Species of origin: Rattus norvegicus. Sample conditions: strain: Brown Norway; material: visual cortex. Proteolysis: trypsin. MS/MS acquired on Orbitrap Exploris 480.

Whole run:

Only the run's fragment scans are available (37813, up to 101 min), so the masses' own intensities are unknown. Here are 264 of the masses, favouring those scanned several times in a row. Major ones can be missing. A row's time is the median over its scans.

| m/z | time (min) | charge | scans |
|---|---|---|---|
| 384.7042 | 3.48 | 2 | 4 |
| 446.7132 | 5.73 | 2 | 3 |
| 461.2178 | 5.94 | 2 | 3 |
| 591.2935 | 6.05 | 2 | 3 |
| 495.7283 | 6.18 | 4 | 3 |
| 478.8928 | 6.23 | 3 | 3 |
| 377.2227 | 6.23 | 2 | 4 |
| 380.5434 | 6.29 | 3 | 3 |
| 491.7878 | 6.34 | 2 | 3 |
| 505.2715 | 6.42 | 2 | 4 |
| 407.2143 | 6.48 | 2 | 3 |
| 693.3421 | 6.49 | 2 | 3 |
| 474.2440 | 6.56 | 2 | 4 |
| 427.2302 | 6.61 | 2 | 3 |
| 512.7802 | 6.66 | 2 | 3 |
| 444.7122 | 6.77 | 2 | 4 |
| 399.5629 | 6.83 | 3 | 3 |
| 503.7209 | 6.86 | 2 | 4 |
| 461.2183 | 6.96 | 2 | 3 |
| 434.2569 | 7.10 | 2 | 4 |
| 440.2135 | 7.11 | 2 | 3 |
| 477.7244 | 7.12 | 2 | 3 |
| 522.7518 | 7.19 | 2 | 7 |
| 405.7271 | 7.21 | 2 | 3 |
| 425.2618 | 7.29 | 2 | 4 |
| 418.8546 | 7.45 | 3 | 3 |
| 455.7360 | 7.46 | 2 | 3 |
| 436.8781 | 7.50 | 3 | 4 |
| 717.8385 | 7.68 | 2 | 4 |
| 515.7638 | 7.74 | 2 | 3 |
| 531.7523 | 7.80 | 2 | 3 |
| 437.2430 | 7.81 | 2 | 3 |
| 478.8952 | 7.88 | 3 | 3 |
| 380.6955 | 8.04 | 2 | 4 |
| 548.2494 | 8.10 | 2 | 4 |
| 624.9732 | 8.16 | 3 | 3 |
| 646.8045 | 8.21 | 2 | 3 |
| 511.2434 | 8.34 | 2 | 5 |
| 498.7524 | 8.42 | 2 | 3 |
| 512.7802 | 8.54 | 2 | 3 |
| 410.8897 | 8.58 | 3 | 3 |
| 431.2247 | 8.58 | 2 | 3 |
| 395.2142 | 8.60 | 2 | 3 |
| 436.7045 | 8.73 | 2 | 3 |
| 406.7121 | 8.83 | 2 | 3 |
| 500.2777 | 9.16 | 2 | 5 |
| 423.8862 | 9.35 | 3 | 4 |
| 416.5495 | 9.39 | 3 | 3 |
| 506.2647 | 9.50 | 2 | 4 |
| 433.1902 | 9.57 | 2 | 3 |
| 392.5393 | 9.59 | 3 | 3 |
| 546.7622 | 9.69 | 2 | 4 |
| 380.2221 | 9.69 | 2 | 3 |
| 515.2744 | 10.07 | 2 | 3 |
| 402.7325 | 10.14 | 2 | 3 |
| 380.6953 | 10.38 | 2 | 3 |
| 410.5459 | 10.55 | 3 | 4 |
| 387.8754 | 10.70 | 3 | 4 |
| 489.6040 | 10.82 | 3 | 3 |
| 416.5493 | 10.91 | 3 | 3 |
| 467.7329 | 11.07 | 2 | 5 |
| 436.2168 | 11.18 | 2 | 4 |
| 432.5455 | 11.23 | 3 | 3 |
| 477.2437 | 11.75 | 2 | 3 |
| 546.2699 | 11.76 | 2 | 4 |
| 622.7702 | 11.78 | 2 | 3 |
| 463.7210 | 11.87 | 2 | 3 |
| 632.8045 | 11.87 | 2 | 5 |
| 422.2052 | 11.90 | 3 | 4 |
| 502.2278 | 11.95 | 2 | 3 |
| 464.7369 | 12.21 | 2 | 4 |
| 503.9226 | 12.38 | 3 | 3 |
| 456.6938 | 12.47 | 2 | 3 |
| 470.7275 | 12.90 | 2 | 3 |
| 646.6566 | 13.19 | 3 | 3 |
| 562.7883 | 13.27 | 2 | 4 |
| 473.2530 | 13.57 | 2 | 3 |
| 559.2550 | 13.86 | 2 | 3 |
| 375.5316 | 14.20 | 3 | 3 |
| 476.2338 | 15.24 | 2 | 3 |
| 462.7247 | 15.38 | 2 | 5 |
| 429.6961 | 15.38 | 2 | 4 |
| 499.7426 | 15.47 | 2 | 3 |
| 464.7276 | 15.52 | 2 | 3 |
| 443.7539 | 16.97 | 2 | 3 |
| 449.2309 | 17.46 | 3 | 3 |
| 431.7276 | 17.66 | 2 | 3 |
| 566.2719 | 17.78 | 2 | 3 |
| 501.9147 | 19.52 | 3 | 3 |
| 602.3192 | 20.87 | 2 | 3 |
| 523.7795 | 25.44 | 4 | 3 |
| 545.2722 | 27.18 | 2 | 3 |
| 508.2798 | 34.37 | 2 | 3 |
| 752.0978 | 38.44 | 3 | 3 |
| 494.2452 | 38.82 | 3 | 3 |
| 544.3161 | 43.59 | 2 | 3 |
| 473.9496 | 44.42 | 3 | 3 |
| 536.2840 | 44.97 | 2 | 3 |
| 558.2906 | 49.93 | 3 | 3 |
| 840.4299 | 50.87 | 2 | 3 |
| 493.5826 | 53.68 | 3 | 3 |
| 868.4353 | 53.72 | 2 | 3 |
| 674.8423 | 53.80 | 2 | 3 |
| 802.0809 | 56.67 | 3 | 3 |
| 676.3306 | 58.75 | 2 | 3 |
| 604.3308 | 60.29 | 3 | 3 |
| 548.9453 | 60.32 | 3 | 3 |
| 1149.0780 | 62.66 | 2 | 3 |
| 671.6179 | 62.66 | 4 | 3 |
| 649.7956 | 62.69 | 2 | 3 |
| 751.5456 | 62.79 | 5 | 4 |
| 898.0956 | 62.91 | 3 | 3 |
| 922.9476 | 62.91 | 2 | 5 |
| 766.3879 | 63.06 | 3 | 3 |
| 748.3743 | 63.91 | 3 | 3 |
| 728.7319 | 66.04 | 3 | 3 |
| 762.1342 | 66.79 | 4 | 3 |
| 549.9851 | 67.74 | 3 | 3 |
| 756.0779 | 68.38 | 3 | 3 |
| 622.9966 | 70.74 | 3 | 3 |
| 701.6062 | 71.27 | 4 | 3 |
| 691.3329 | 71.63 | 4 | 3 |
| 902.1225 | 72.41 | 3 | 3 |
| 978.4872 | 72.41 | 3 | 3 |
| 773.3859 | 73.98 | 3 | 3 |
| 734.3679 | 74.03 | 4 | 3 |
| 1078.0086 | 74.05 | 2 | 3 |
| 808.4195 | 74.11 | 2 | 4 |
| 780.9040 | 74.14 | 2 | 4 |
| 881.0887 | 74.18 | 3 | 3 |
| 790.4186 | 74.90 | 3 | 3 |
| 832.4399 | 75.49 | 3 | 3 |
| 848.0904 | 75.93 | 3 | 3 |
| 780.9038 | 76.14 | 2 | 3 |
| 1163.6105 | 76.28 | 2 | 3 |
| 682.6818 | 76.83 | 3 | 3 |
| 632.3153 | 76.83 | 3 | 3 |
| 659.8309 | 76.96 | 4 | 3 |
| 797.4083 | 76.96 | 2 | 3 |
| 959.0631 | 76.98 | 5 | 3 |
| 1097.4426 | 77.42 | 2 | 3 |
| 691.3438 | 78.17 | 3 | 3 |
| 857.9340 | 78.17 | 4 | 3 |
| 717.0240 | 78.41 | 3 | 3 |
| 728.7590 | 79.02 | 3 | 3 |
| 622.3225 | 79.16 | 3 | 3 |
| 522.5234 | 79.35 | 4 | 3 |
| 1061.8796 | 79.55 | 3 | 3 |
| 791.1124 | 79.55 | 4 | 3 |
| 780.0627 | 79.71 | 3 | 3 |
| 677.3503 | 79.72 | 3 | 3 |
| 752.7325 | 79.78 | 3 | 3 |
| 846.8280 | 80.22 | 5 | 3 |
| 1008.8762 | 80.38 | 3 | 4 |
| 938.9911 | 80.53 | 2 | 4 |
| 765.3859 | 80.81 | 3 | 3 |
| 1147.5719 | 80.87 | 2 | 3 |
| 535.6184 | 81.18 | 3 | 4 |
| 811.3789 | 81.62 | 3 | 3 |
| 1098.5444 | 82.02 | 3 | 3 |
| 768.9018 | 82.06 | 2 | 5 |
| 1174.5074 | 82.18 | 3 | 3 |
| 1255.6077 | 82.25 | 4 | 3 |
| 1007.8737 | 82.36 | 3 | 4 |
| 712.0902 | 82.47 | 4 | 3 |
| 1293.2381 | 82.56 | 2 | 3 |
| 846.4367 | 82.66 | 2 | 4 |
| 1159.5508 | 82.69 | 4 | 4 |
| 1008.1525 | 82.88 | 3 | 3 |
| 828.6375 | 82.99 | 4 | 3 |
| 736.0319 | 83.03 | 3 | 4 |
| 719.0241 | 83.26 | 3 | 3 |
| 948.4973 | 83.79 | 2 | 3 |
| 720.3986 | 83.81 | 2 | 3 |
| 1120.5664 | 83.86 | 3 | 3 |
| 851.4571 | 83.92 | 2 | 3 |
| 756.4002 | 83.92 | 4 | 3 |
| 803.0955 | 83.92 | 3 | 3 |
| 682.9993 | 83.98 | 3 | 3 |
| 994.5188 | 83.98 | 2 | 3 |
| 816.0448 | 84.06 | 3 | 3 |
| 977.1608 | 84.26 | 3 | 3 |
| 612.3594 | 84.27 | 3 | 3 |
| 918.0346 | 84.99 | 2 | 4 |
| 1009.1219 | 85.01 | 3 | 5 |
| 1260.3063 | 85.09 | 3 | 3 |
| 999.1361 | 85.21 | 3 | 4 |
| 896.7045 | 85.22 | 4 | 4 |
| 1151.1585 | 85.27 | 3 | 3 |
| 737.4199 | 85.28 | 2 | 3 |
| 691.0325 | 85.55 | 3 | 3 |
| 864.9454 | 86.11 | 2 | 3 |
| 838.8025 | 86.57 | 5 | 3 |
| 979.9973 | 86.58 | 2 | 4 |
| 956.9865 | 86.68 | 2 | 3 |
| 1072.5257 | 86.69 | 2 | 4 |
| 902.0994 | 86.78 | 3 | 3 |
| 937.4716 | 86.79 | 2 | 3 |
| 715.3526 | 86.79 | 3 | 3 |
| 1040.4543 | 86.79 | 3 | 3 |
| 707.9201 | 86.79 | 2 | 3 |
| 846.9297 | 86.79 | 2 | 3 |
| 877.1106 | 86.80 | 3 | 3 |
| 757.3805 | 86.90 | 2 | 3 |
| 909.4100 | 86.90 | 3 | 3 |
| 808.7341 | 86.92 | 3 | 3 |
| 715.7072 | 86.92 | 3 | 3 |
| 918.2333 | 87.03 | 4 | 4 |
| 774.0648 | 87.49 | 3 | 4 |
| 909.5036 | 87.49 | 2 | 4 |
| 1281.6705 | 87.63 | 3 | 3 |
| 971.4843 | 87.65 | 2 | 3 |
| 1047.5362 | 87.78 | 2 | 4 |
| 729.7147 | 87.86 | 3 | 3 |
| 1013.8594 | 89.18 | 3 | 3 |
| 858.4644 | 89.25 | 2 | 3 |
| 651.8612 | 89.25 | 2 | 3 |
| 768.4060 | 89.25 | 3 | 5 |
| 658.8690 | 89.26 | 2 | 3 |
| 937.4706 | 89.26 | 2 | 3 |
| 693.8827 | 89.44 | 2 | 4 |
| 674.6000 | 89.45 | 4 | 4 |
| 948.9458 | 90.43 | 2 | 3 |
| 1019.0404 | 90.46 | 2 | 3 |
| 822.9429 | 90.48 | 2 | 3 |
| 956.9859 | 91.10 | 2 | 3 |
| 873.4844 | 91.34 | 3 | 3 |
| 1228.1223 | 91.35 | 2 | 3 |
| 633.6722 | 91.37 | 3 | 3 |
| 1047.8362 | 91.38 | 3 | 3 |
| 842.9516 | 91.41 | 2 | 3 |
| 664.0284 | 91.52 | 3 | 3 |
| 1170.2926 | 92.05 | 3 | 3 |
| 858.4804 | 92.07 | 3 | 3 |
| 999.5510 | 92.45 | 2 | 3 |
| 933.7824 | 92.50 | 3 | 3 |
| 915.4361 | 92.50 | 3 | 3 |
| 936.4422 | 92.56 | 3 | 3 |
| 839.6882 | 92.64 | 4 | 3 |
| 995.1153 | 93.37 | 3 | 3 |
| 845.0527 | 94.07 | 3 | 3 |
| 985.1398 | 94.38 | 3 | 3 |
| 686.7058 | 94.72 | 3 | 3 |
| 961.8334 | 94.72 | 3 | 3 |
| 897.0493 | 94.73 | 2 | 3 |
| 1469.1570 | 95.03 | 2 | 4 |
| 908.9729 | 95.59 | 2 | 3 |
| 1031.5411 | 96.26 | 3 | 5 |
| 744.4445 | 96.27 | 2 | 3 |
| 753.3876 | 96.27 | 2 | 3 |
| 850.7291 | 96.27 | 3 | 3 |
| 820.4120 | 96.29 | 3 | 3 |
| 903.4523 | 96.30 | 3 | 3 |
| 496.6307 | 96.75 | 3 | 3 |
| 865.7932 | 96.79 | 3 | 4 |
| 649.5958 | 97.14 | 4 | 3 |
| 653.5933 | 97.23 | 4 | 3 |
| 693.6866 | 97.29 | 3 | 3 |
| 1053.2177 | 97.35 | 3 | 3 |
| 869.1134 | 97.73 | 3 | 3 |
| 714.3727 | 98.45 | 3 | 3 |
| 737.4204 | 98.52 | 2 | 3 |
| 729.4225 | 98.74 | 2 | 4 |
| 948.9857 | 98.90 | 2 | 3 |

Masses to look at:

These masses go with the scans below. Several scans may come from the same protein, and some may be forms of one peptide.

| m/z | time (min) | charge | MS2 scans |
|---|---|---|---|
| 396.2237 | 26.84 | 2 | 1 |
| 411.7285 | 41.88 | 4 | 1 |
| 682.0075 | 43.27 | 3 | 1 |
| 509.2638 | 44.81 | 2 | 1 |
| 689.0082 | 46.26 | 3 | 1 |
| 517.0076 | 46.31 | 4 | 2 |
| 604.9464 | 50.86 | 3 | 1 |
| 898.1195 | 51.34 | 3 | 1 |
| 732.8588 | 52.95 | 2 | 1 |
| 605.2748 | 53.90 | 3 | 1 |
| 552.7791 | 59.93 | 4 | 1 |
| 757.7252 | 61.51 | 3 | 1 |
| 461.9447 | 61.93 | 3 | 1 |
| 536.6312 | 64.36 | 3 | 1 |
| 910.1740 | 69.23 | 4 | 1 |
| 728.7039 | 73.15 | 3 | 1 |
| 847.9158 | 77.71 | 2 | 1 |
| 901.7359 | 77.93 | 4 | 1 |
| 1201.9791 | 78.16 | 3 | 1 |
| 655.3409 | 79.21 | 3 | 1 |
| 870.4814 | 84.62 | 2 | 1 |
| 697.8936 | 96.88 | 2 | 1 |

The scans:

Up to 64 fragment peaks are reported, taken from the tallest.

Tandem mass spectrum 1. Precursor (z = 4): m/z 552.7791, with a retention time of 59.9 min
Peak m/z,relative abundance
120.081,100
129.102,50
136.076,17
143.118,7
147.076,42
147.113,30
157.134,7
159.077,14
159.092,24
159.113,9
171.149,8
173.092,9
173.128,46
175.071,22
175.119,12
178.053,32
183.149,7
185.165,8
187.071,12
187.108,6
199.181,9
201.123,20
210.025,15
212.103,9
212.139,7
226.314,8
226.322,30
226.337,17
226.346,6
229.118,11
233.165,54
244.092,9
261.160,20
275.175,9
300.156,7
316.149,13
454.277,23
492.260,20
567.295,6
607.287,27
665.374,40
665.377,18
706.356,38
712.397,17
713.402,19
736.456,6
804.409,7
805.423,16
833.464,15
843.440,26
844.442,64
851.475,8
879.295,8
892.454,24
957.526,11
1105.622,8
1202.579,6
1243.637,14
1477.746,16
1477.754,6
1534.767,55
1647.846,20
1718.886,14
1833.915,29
Labelled peaks:
147.113  y1
567.295  y4
1477.746  y12
1534.767  y13
1647.846  y14
1718.886  y15
1833.915  y16
175.071  b2
129.102  y1-H2O
244.092  b3-H2O
147.076  a2
300.156  int(LDA)
316.149  int(SLD)
120.081  immonium F
159.092  immonium W
Top candidate: SSSLDALGPARKEEEASFWK
Match probability: 90%
Other candidates: none
Source protein: Similar to human chromosome 1 open reading frame 198 (C19h1orf198, D3ZY47)

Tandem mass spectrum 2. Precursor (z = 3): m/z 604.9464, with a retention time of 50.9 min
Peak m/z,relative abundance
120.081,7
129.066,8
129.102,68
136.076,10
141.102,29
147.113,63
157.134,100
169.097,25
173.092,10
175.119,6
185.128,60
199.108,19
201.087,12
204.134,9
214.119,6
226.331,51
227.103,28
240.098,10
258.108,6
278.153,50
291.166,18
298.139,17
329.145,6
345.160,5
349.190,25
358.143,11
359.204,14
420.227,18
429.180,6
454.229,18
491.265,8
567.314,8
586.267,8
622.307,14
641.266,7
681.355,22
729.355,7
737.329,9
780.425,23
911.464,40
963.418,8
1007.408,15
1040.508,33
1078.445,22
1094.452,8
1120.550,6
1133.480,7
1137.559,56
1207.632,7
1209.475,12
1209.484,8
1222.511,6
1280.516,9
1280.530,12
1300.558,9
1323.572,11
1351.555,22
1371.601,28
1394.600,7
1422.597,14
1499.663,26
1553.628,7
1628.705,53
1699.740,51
Labelled peaks:
147.113  y1
278.153  y2
349.190  y3
420.227  y4
491.265  y5
622.307  y6
737.329  y7
586.267  y10++
1300.558  y11
1371.601  y12
1499.663  y13
1628.705  y14
1699.740  y15
185.128  b2
129.102  y1-H2O
157.134  a2
173.092  int(AE-CO)
201.087  int(AE)
214.119  int(AAA)
240.098  int(EQ-H2O)
258.108  int(EQ)
329.145  int(AEQ)
345.160  int(MAAA)
136.076  immonium Y
Top candidate: LAEQAERYDDMAAAMK
Match probability: 99%
Other candidates: none
Source protein: 14-3-3 protein gamma (Ywhag, P61983) (or a close relative)
Another precursor seems to contribute: APEMVNLYSGK, charge 2, m/z 604.80; its peaks: b2 169.097, y2 204.134, y3 291.166, b3 298.139, b4 429.180, y4 454.229, y5 567.314, y6 681.355, y7 780.425, y8 911.464, y9 1040.508, y10 1137.559

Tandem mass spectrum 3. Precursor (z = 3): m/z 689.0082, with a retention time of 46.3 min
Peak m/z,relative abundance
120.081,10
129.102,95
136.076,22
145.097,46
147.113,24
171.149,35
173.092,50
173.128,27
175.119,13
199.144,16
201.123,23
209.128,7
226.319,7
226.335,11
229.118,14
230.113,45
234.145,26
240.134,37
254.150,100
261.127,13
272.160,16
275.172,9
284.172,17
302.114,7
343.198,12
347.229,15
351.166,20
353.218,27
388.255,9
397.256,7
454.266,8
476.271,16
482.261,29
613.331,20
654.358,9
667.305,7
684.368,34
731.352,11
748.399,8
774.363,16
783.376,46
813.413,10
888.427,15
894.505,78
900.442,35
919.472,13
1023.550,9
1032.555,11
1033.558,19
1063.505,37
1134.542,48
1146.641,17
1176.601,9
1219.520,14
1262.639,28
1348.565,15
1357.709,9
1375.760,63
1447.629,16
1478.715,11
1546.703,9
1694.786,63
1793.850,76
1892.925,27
Labelled peaks:
147.113  y1
234.145  y2
347.229  y3
476.271  y4
613.331  y5
684.368  y6
813.413  y7
900.442  y8
1063.505  y9
1134.542  y10
1262.639  y11
1478.715  y13
783.376  y14++
1694.786  y15
1793.850  y16
1892.925  y17
173.092  b2
272.160  b3
129.102  y1-H2O
731.352  y13-NH3++
888.427  y16-H2O++
254.150  b3-H2O
353.218  b4-H2O
482.261  b5-H2O
145.097  a2
171.149  int(VV-CO)
173.128  int(TV-CO)
199.144  int(VV)
201.123  int(TV)
229.118  int(VE)
136.076  immonium Y
Top candidate: ATVVESSEKAYSEAHEISK
Match probability: 99%
Other candidates: none
Source protein: 14-3-3 protein gamma (Ywhag, P61983)

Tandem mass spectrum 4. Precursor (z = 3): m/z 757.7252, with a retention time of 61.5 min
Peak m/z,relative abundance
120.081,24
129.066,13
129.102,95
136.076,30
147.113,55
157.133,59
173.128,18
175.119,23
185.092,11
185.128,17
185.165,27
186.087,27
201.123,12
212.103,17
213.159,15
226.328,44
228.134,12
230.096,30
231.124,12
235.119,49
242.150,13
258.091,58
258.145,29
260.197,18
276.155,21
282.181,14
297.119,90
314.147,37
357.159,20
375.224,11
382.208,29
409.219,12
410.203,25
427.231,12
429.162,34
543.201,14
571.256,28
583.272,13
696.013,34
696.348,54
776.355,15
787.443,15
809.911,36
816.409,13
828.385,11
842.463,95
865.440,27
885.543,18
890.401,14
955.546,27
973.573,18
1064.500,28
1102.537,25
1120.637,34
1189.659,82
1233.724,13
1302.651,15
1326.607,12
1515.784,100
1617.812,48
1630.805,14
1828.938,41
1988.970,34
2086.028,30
Labelled peaks:
147.113  y1
260.197  y2
842.463  y7
955.546  y8
1189.659  y10
1617.812  y14
186.087  b2
314.147  b3
427.231  b4
129.102  y1-H2O
297.119  b3-NH3
409.219  b4-H2O
410.203  b4-NH3
1064.500  b10-H2O
429.162  int(PSED)
583.272  int(PQEEV)
Top candidate: QGQIINPSEDPHLPQEEVLK
Match probability: 90%
Other candidates: none
Source protein: 2-oxoisovalerate dehydrogenase subunit alpha, mitochondrial (Bckdha, P11960)

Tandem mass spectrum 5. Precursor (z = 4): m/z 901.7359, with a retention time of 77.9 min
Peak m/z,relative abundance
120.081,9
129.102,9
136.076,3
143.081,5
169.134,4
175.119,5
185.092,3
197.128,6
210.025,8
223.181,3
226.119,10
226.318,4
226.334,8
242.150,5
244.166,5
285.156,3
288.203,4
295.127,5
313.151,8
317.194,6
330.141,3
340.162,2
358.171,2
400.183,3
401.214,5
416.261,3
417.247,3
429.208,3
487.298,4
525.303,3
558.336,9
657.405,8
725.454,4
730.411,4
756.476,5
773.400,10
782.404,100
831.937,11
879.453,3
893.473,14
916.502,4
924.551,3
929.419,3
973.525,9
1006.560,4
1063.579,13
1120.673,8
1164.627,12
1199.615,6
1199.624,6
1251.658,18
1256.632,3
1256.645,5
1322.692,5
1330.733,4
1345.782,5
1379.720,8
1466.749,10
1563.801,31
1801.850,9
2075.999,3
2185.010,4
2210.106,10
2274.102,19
Labelled peaks:
244.166  y2
725.454  y7
924.551  y9
1120.673  y11
1345.782  y13
525.303  b5
879.453  b8
1330.733  b12
129.102  y1-H2O
893.473  y17-NH3++
Top candidate: EAKPVPQEPQILPSVSTEQEAPQPVQAPASLLPK
Match probability: 60%
Other candidates: none
Source protein: Similar to human chromosome 1 open reading frame 198 (C19h1orf198, D3ZY47), if the peptide is right
Another precursor seems to contribute: GAGAASSTDSLDTLSNGPEGC[Carbamidomethyl]VVAAVAAR, charge 3, m/z 902.10; its peaks: y1 175.119, y3 317.194, y4 416.261, y5 487.298, y6 558.336, y7 657.405, y8 756.476, y9 916.502, y10 973.525, y12 1199.615, y13 1256.645

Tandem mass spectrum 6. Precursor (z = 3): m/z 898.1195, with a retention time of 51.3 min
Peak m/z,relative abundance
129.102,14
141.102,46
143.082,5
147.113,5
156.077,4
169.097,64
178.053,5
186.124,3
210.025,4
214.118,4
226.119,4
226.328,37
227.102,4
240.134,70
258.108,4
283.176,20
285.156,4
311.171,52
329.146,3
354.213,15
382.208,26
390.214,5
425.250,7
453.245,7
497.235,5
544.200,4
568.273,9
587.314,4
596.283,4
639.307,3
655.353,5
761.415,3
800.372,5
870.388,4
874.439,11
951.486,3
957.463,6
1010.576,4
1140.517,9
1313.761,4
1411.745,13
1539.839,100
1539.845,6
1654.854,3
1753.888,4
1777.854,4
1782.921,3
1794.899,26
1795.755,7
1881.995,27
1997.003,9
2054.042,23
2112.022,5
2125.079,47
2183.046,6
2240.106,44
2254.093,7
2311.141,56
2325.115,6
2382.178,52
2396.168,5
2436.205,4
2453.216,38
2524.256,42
Labelled peaks:
147.113  y1
587.314  y6
1010.576  y10
1539.839  y14
1654.854  y15
1782.921  y16
1881.995  y17
1997.003  y18
2054.042  y19
2125.079  y20
2240.106  y21
2311.141  y22
2382.178  y23
2453.216  y24
2524.256  y25
874.439  y26+++
169.097  b2
240.134  b3
311.171  b4
382.208  b5
453.245  b6
568.273  b7
639.307  b8
129.102  y1-H2O
285.156  y6-H2O++
761.415  y14-H2O++
2436.205  y24-NH3
141.102  a2
283.176  a4
354.213  a5
425.250  a6
143.082  int(AA)
214.118  int(AAA)
227.102  int(PE)
258.108  int(AAD)
329.146  int(AAAD)
497.235  int(PAAAAD)
Top candidate: APAAAADAGDVQDPERFPGLRGPTGQK
Match probability: 99%
Other candidates: none
Source protein: Similar to human chromosome 1 open reading frame 198 (C19h1orf198, D3ZY47)

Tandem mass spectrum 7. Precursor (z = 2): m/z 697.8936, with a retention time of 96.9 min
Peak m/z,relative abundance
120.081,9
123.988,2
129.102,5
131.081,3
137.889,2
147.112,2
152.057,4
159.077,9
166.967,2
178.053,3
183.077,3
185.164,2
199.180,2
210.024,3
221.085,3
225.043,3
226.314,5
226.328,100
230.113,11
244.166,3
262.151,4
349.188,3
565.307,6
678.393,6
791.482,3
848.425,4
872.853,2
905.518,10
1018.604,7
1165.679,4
Labelled peaks:
262.151  y2
565.307  y5
678.393  y6
791.482  y7
905.518  y8
1018.604  y9
1165.679  y10
159.077  b2
230.113  b3
131.081  a2
120.081  immonium F
Top candidate: SAAFLNLIGFVSR
Match probability: 99%
Other candidates: none
Source protein: Biliverdin reductase A (Blvra, P46844)

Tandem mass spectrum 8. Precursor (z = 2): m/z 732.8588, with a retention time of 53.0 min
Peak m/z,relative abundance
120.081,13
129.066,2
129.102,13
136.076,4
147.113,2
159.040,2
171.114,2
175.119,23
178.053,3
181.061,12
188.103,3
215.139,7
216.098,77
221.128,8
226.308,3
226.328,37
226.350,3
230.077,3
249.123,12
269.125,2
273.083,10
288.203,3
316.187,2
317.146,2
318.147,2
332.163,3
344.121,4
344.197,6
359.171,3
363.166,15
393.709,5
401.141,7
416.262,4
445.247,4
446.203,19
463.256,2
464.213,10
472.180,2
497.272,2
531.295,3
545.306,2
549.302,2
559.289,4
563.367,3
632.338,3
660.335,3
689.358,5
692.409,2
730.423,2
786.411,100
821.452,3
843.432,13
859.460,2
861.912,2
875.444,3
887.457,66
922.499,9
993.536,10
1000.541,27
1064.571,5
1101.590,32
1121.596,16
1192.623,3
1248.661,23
Labelled peaks:
175.119  y1
416.262  y3
545.306  y4
446.203  b4
120.081  immonium F
Top candidate: QAVM[Oxidation]TFPEELQR
Match probability: 90%
Other candidates: none
Source protein: MYCBP-associated protein (Mycbpap, Q69CM7)
Another precursor seems to contribute: SQFTITPGSEQIR, charge 2, m/z 732.38; its peaks: b2 216.098, y2 288.203, b3 363.166, b4 464.213, y5 632.338, y6 689.358, y7 786.411, y8 887.457, y9 1000.541, y10 1101.590, y11 1248.661

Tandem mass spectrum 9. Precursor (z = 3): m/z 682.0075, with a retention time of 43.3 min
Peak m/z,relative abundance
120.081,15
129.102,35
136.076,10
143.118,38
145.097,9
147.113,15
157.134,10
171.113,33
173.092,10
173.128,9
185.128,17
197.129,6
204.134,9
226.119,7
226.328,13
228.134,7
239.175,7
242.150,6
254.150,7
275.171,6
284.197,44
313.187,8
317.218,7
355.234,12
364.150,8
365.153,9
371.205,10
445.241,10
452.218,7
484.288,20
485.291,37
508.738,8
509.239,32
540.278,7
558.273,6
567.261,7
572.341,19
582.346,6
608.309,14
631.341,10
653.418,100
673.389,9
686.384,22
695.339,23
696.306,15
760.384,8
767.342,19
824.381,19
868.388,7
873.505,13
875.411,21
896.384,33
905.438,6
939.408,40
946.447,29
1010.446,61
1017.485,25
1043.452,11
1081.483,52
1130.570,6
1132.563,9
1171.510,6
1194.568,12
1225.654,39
Labelled peaks:
147.113  y1
572.341  y5
673.389  y6
873.505  y8
567.261  b5
696.306  b6
767.342  b7
896.384  b8
1043.452  b9
1171.510  b10
129.102  y1-H2O
868.388  a8
120.081  immonium F
Top candidate: SREGHEAEFQSLTPSQIK
Match probability: 90%
Other candidates: none
Source protein: Similar to human chromosome 1 open reading frame 198 (C19h1orf198, D3ZY47)
Another precursor seems to contribute: GILAADESVGSM[Oxidation]AK, charge 2, m/z 682.84; its peaks: b2 171.113, b3 284.197, b4 355.234, y4 452.218, y5 509.239, y6 608.309, y7 695.339, y8 824.381, y9 939.408, y10 1010.446, y11 1081.483, y12 1194.568

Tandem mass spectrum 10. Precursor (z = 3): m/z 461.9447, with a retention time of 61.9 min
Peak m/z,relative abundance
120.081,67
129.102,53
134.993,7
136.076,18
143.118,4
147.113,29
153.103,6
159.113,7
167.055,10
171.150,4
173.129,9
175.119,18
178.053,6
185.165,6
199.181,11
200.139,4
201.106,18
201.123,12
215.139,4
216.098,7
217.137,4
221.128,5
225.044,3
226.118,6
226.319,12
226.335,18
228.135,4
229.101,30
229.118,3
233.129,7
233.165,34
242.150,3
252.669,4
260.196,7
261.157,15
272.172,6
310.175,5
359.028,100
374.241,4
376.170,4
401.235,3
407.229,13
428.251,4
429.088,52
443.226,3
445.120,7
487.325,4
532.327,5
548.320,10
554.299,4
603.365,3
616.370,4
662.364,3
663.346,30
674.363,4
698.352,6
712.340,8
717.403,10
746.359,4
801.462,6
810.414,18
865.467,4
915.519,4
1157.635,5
Labelled peaks:
147.113  y1
261.157  y2
374.241  y3
487.325  y4
616.370  y5
915.519  y8
129.102  y1-H2O
199.181  a2
Top candidate: LLNKDLAELINK
Match probability: 90%
Other candidates: none
Source protein: Protein-tyrosine kinase 2-beta (Ptk2b, P70600)

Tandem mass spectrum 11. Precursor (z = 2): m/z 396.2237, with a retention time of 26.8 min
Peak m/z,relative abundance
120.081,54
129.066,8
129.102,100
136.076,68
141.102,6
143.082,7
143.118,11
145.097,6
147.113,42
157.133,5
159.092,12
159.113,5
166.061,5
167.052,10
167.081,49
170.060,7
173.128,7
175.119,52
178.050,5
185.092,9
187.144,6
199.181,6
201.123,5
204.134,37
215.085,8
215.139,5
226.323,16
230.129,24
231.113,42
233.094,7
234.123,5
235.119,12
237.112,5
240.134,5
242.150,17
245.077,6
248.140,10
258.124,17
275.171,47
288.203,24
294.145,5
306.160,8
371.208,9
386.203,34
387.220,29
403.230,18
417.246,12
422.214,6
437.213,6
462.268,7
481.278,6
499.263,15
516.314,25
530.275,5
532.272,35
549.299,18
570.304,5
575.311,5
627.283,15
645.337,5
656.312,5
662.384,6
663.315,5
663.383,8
Labelled peaks:
147.113  y1
204.134  y2
275.171  y3
403.230  y4
516.314  y5
663.383  y6
645.337  b6
129.102  y1-H2O
386.203  y4-NH3
258.124  b2-H2O
371.208  b3-H2O
499.263  b4-H2O
570.304  b5-H2O
248.140  a2
387.220  p-H2O++
120.081  immonium F
Top candidate: QFLQAGK
Match probability: 99%
Other candidates: none
Source protein: Biliverdin reductase A (Blvra, P46844)

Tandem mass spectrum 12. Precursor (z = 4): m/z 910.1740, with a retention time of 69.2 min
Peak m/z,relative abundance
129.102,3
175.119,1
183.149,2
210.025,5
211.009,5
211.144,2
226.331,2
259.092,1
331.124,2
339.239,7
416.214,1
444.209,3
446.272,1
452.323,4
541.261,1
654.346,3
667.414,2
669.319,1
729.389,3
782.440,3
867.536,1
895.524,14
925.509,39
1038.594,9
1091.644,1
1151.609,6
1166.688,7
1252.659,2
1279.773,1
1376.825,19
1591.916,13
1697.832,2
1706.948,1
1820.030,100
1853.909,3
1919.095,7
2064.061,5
Labelled peaks:
175.119  y1
1697.832  y14
1853.909  y16
2064.061  y18
669.319  y6-NH3
Top candidate: TTIPEEEEEEEEEPIGVAIEEERFHQQGTPR
Match probability: 60%
Other candidates: none
Source protein: a variant or close relative of Lamin-B1 (Lmnb1, P70615), if the peptide is right

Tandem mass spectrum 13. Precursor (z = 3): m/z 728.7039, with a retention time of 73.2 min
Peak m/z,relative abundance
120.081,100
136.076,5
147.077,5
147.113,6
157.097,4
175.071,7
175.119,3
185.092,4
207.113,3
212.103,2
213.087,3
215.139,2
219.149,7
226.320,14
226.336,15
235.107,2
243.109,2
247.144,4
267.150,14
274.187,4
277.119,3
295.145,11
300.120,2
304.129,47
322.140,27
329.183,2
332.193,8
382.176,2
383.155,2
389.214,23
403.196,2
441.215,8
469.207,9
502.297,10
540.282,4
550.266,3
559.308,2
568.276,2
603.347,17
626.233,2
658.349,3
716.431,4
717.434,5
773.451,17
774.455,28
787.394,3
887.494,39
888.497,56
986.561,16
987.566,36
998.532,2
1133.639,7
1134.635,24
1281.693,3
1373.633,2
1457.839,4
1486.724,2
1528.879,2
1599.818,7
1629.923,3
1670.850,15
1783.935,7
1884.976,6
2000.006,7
Labelled peaks:
175.119  y1
274.187  y2
658.349  y6
787.394  y7
1373.633  y11
1486.724  y12
1599.818  y13
1670.850  y14
1783.935  y15
1884.976  y16
2000.006  y17
185.092  b2
300.120  b3
383.155  b4-H2O
157.097  a2
Top candidate: SPDTIALIWERDEPGTEVR
Match probability: 90%
Other candidates: none
Source protein: Acetyl-coenzyme A synthetase (Acss1, D3ZZN3)
Another precursor seems to contribute: SSFFVNGLTLGGQK, charge 2, m/z 727.89; its peaks: y1 147.113, b2 175.071, b3 322.140, y3 332.193, y4 389.214, b4 469.207, y5 502.297, b5 568.276, y6 603.347, y7 716.431, y8 773.451, y9 887.494, y10 986.561

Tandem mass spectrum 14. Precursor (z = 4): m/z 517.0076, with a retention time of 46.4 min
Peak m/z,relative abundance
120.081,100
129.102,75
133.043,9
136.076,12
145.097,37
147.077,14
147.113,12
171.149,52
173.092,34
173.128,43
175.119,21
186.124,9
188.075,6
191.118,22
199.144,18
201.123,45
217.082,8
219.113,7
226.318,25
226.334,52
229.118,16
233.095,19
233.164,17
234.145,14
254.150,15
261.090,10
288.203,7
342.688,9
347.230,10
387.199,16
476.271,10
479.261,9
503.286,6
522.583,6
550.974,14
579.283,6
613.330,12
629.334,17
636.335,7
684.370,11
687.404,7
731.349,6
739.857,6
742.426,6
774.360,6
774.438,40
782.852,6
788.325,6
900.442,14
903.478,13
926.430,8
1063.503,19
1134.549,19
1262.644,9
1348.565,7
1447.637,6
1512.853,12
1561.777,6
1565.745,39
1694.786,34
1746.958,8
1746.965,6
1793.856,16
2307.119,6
The same neutral mass as scan 3, in a different charge state and at about the same time. Recurring here: scan 3's y5, y6, y8, y9, y10, y11, y15 and y16.
Labelled peaks:
147.113  y1
234.145  y2
347.230  y3
476.271  y4
613.330  y5
684.370  y6
342.688  y6++
900.442  y8
1063.503  y9
1134.549  y10
1262.644  y11
739.857  y13++
1565.745  y14
522.583  y14+++
1694.786  y15
1793.856  y16
173.092  b2
129.102  y1-H2O
731.349  y13-NH3++
254.150  b3-H2O
145.097  a2
136.076  immonium Y
Top candidate: ATVVESSEKAYSEAHEISK
Match probability: 99%
Other candidates: none
Source protein: 14-3-3 protein gamma (Ywhag, P61983)
Another precursor seems to contribute: LFQEC[Carbamidomethyl]C[Carbamidomethyl]PHSTDRVVLIGGKPDR, charge 5, m/z 517.66; its peaks: y1 175.119, y3 387.199, y6 629.334, y7 742.426, y14 1512.853, y16 1746.965

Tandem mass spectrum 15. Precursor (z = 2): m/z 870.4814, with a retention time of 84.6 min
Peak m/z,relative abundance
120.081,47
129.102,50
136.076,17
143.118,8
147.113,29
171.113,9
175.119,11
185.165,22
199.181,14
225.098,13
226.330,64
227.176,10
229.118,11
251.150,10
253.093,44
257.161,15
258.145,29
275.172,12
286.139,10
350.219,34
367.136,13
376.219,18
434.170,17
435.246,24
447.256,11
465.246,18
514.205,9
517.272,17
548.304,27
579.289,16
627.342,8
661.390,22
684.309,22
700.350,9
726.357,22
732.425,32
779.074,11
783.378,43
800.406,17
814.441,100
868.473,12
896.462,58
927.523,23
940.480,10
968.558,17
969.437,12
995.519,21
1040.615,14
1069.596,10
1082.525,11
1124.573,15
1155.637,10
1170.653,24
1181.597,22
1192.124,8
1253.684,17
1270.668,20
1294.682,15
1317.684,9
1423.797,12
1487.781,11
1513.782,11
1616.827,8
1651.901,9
Labelled peaks:
175.119  y1
517.272  y5
814.441  y8
927.523  y9
1040.615  y10
1155.637  y11
1270.668  y12
1513.782  y15
227.176  b2
700.350  b7
199.181  a2
Top candidate: LIGSVDDLLPSLPASSR
Match probability: 99%
Other candidates: none
Source protein: Protein-tyrosine kinase 2-beta (Ptk2b, P70600)
Another precursor seems to contribute: VIHDNFGIVEGLM[Oxidation]TTVHAITATQK, charge 3, m/z 871.12; its peaks: y1 147.113, y2 275.172, b3 350.219, y3 376.219, y4 447.256, b4 465.246, y5 548.304, b5 579.289, y6 661.390, b6 726.357, y7 732.425, b7 783.378, b8 896.462, y9 968.558, y10 1069.596, b10 1124.573, y11 1170.653, b11 1181.597, b12 1294.682, y12 1317.684, y14 1487.781, y15 1616.827

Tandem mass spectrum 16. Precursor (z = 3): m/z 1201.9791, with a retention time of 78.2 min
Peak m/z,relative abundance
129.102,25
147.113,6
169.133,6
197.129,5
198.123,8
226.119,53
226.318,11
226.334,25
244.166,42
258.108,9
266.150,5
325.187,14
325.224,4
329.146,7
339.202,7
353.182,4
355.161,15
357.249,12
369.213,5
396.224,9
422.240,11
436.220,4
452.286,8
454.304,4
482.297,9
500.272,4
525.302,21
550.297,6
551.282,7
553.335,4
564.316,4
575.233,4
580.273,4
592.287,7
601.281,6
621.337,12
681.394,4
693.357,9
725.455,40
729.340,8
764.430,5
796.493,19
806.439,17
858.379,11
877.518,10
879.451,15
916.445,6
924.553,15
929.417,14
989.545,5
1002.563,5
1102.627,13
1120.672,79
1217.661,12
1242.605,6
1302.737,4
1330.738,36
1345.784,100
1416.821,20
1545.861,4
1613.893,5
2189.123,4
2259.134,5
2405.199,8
Labelled peaks:
147.113  y1
244.166  y2
357.249  y3
725.455  y7
796.493  y8
924.553  y9
1120.672  y11
1345.784  y13
1416.821  y14
1545.861  y15
525.302  b5
879.451  b8
1217.661  b11
1330.738  b12
1613.893  b15
2259.134  b21
129.102  y1-H2O
764.430  y15-H2O++
1302.737  a12
169.133  int(PV-CO)
197.129  int(PV)
198.123  int(PQ-CO)
226.119  int(PQ)
258.108  int(QE)
325.187  int(VPQ)
325.224  int(KPV)
329.146  int(QEA)
339.202  int(PQI)
355.161  int(PQE)
369.213  int(PASL)
396.224  int(PVQA)
422.240  int(PVPQ)
452.286  int(PQIL)
482.297  int(PASLL)
550.297  int(PQPVQ)
551.282  int(PVPQE)
564.316  int(PVQAPA)
580.273  int(PQEPQ)
601.281  int(PSVSTE)
621.337  int(PQPVQA)
693.357  int(PQEPQI)
Top candidate: EAKPVPQEPQILPSVSTEQEAPQPVQAPASLLPK
Match probability: 90%
Other candidates: none
Source protein: Similar to human chromosome 1 open reading frame 198 (C19h1orf198, D3ZY47)

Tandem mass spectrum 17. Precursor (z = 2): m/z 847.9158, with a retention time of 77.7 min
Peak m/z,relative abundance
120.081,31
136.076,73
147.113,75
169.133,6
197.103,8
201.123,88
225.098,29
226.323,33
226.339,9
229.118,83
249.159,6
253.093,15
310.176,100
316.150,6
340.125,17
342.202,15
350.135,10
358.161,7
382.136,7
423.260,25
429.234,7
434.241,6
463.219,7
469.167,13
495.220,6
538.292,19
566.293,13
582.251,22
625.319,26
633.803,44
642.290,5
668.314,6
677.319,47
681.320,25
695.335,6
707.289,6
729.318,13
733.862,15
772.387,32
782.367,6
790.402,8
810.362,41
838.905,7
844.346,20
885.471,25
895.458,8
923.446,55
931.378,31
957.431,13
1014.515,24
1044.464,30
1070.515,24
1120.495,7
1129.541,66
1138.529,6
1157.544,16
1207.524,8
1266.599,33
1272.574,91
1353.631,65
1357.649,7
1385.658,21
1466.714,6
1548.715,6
Labelled peaks:
147.113  y1
310.176  y2
423.260  y3
538.292  y4
625.319  y5
772.387  y6
885.471  y7
1014.515  y8
1129.541  y9
1266.599  y10
633.803  y10++
1353.631  y11
677.319  y11++
1466.714  y12
733.862  y12++
790.402  y13++
229.118  b2
342.202  b3
429.234  b4
566.293  b5
681.320  b6
810.362  b7
923.446  b8
1070.515  b9
1157.544  b10
1272.574  b11
1385.658  b12
1548.715  b13
668.314  y11-H2O++
201.123  a2
782.367  a7
838.905  p-H2O++
197.103  int(SH-CO)
225.098  int(SH)
253.093  int(HD)
316.150  int(SDI)
340.125  int(SHD)
350.135  int(FSD)
358.161  int(DEL)
382.136  int(HDE)
463.219  int(LFSD)
469.167  int(SHDE)
495.220  int(HDEL)
120.081  immonium F
136.076  immonium Y
Top candidate: DLISHDELFSDIYK
Match probability: 99%
Other candidates: none
Source protein: Translationally-controlled tumor protein (Tpt1, P63029)

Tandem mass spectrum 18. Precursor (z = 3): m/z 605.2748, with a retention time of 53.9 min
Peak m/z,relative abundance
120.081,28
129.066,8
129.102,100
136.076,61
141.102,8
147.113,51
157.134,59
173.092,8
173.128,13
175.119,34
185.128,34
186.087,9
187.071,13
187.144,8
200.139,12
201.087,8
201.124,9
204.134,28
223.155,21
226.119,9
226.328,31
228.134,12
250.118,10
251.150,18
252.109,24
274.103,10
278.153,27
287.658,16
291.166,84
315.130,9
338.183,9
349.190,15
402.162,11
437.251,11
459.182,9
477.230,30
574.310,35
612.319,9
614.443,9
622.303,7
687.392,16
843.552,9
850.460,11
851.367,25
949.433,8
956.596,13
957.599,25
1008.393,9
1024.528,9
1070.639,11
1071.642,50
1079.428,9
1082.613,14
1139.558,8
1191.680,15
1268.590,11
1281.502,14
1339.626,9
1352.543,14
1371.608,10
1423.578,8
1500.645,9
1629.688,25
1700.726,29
Relative to scan 2, this peptide measures about 0.99 Da heavier. Shared peaks include that scan's b2, y1, y2, y3, y6 and y12. Moved by the same mass: that scan's y13 to 1500.645, y14 to 1629.688, y15 to 1700.726.
Labelled peaks:
147.113  y1
278.153  y2
349.190  y3
622.303  y6
1371.608  y12
1500.645  y13
1629.688  y14
1700.726  y15
185.128  b2
129.102  y1-H2O
157.134  a2
136.076  immonium Y
Top candidate: LAEQ[Deamidated]AERYDDMAAAMK
Match probability: 95%
Other candidates: none
Source protein: 14-3-3 protein gamma (Ywhag, P61983) (or a close relative)

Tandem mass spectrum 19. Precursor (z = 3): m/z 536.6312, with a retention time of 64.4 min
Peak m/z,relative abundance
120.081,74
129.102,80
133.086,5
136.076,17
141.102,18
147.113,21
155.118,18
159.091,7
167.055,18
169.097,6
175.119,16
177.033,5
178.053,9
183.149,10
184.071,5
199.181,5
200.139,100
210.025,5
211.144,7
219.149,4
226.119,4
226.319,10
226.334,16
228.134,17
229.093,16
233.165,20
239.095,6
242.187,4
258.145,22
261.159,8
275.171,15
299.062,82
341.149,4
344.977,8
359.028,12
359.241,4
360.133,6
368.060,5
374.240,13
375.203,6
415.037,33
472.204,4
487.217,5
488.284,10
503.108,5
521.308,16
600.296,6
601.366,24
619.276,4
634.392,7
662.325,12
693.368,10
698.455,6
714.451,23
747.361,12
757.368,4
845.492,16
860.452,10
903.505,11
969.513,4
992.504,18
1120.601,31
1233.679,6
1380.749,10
Labelled peaks:
147.113  y1
275.171  y2
374.240  y3
521.308  y4
261.159  y4++
634.392  y5
992.504  y8
1120.601  y9
1233.679  y10
1380.749  y11
228.134  b2
375.203  b3
488.284  b4
129.102  y1-H2O
258.145  y2-NH3
860.452  y7-NH3
200.139  a2
472.204  int(DQDI)
487.217  int(KDQD)
120.081  immonium F
Top candidate: NIFLKDQDIFVQK
Match probability: 99%
Other candidates: none
Source protein: Biliverdin reductase A (Blvra, P46844)

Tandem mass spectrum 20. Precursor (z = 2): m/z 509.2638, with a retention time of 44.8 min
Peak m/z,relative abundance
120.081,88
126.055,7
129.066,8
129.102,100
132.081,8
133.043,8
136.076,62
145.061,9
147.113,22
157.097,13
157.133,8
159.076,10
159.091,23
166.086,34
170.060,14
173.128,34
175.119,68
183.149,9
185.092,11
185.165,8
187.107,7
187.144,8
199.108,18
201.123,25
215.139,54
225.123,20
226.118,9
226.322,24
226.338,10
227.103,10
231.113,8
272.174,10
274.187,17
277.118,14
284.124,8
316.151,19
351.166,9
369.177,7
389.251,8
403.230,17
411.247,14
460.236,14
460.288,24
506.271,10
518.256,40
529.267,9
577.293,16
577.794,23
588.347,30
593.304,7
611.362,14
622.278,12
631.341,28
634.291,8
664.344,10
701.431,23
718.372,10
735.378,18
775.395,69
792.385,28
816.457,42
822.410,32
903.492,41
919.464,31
Labelled peaks:
175.119  y1
274.187  y2
403.230  y3
518.256  y4
631.341  y5
718.372  y6
775.395  y7
225.123  b2-H2O
369.177  b4-H2O
215.139  a2
316.151  int(SLD)
Top candidate: ELGSLDEVR
Match probability: 99%
Other candidates: none
Source protein: Biliverdin reductase A (Blvra, P46844)

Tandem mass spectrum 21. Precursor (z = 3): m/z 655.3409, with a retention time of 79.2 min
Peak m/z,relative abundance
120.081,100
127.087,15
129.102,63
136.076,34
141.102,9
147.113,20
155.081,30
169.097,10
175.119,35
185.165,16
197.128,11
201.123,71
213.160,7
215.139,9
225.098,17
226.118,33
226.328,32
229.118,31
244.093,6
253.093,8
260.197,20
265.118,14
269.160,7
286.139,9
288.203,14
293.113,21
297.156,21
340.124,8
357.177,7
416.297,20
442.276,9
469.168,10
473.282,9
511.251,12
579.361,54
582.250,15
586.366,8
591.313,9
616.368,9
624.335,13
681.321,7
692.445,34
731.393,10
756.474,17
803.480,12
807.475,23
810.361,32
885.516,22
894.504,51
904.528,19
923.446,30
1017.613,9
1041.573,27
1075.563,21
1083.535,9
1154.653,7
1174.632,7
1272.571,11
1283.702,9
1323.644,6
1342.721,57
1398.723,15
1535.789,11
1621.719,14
Relative to scan 17, this peptide measures about 269.18 Da heavier. Recurring here: scan 17's b2, b6, b7, b8 and b11. Moved by the same mass: scan 17's y1 to 416.297 (y3 here), y2 to 579.361 (y4 here), y3 to 692.445 (y5 here), y4 to 807.475 (y6 here), y5 to 894.504 (y7 here).
Labelled peaks:
175.119  y1
288.203  y2
416.297  y3
579.361  y4
692.445  y5
807.475  y6
894.504  y7
1041.573  y8
1154.653  y9
1283.702  y10
1398.723  y11
1535.789  y12
229.118  b2
681.321  b6
810.361  b7
923.446  b8
1272.571  b11
201.123  a2
225.098  int(SH)
253.093  int(HD)
340.124  int(SHD)
469.168  int(SHDE)
120.081  immonium F
136.076  immonium Y
Top candidate: DLISHDELFSDIYKIR
Match probability: 99%
Other candidates: none
Source protein: Translationally-controlled tumor protein (Tpt1, P63029)
Another precursor seems to contribute: VLKDQPPNSVEGLLNALR, charge 3, m/z 655.04; its peaks: b2 213.160, y4 473.282, y5 586.366, y7 756.474, y8 885.516

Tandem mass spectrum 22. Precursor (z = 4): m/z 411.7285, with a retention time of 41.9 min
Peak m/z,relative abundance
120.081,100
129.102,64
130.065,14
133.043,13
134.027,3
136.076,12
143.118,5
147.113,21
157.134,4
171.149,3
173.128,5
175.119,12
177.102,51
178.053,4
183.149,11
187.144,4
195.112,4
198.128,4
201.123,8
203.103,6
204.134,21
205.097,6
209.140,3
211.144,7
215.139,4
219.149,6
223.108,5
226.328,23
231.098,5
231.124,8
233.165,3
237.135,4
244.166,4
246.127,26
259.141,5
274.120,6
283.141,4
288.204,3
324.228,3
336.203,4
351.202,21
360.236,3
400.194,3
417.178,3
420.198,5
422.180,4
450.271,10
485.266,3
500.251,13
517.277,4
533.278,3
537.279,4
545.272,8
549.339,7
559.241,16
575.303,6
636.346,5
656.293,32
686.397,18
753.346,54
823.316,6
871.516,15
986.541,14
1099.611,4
Labelled peaks:
147.113  y1
244.166  y2
537.279  b10++
129.102  y1-H2O
Top candidate: AGEGRRTMTIVLDPK
Match probability: 60%
Other candidates: none
Source protein: Formin homology 2 domain containing 1 (Fhod1, A0A0G2JZ38), if the peptide is right

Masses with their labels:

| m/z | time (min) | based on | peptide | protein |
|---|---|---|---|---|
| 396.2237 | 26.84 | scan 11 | QFLQAGK | Blvra |
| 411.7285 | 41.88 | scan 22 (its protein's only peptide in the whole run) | AGEGRRTMTIVLDPK (uncertain) | Fhod1, if the peptide is right (rests on one peptide) |
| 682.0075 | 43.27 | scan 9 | SREGHEAEFQSLTPSQIK | C19h1orf198 |
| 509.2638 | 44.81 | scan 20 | ELGSLDEVR | Blvra |
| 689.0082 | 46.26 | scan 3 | ATVVESSEKAYSEAHEISK | Ywhag |
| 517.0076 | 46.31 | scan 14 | ATVVESSEKAYSEAHEISK | Ywhag |
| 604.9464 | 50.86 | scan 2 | LAEQAERYDDMAAAMK | Ywhag (or a close relative) |
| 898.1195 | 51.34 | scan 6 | APAAAADAGDVQDPERFPGLRGPTGQK | C19h1orf198 |
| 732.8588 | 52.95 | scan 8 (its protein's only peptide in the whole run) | QAVM[Oxidation]TFPEELQR | Mycbpap (rests on one peptide) |
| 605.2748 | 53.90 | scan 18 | LAEQ[Deamidated]AERYDDMAAAMK | Ywhag (or a close relative) |
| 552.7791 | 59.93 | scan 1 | SSSLDALGPARKEEEASFWK | C19h1orf198 |
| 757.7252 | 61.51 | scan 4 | QGQIINPSEDPHLPQEEVLK | Bckdha |
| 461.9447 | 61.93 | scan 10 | LLNKDLAELINK | Ptk2b |
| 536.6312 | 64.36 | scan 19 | NIFLKDQDIFVQK | Blvra |
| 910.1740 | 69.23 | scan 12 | TTIPEEEEEEEEEPIGVAIEEERFHQQGTPR (uncertain) | a variant or close relative of Lmnb1, if the peptide is right |
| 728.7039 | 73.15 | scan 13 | SPDTIALIWERDEPGTEVR | Acss1 |
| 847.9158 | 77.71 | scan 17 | DLISHDELFSDIYK | Tpt1 |
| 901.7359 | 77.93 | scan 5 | EAKPVPQEPQILPSVSTEQEAPQPVQAPASLLPK (uncertain) | C19h1orf198, if the peptide is right |
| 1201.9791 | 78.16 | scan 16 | EAKPVPQEPQILPSVSTEQEAPQPVQAPASLLPK | C19h1orf198 |
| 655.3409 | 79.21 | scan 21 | DLISHDELFSDIYKIR | Tpt1 |
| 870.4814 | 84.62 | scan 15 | LIGSVDDLLPSLPASSR | Ptk2b |
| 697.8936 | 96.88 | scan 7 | SAAFLNLIGFVSR | Blvra |

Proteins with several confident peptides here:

- Scans 1, 6, 9 and 16: 4 peptides of Similar to human chromosome 1 open reading frame 198 (C19h1orf198, D3ZY47). These scans cover residues 79-105, 174-193, 199-216 and 239-272 of its 324 residues. Scan 5 may belong here too.
- Scans 2, 3, 14 and 18: 2 peptides of 14-3-3 protein gamma (Ywhag, P61983). These scans cover residues 13-28 and 144-162 of its 247 residues. 1 of the peptides could also come from a close relative.
- Scans 7, 11, 19 and 20: 4 peptides of Biliverdin reductase A (Blvra, P46844). These scans cover residues 32-44, 46-54, 85-91 and 248-260 of its 295 residues.
- Scans 10 and 15: 2 peptides of Protein-tyrosine kinase 2-beta (Ptk2b, P70600). These scans cover residues 920-936 and 945-956 of its 1009 residues.
- Scans 17 and 21: 2 peptides of Translationally-controlled tumor protein (Tpt1, P63029). These scans cover residues 6-21 of its 172 residues.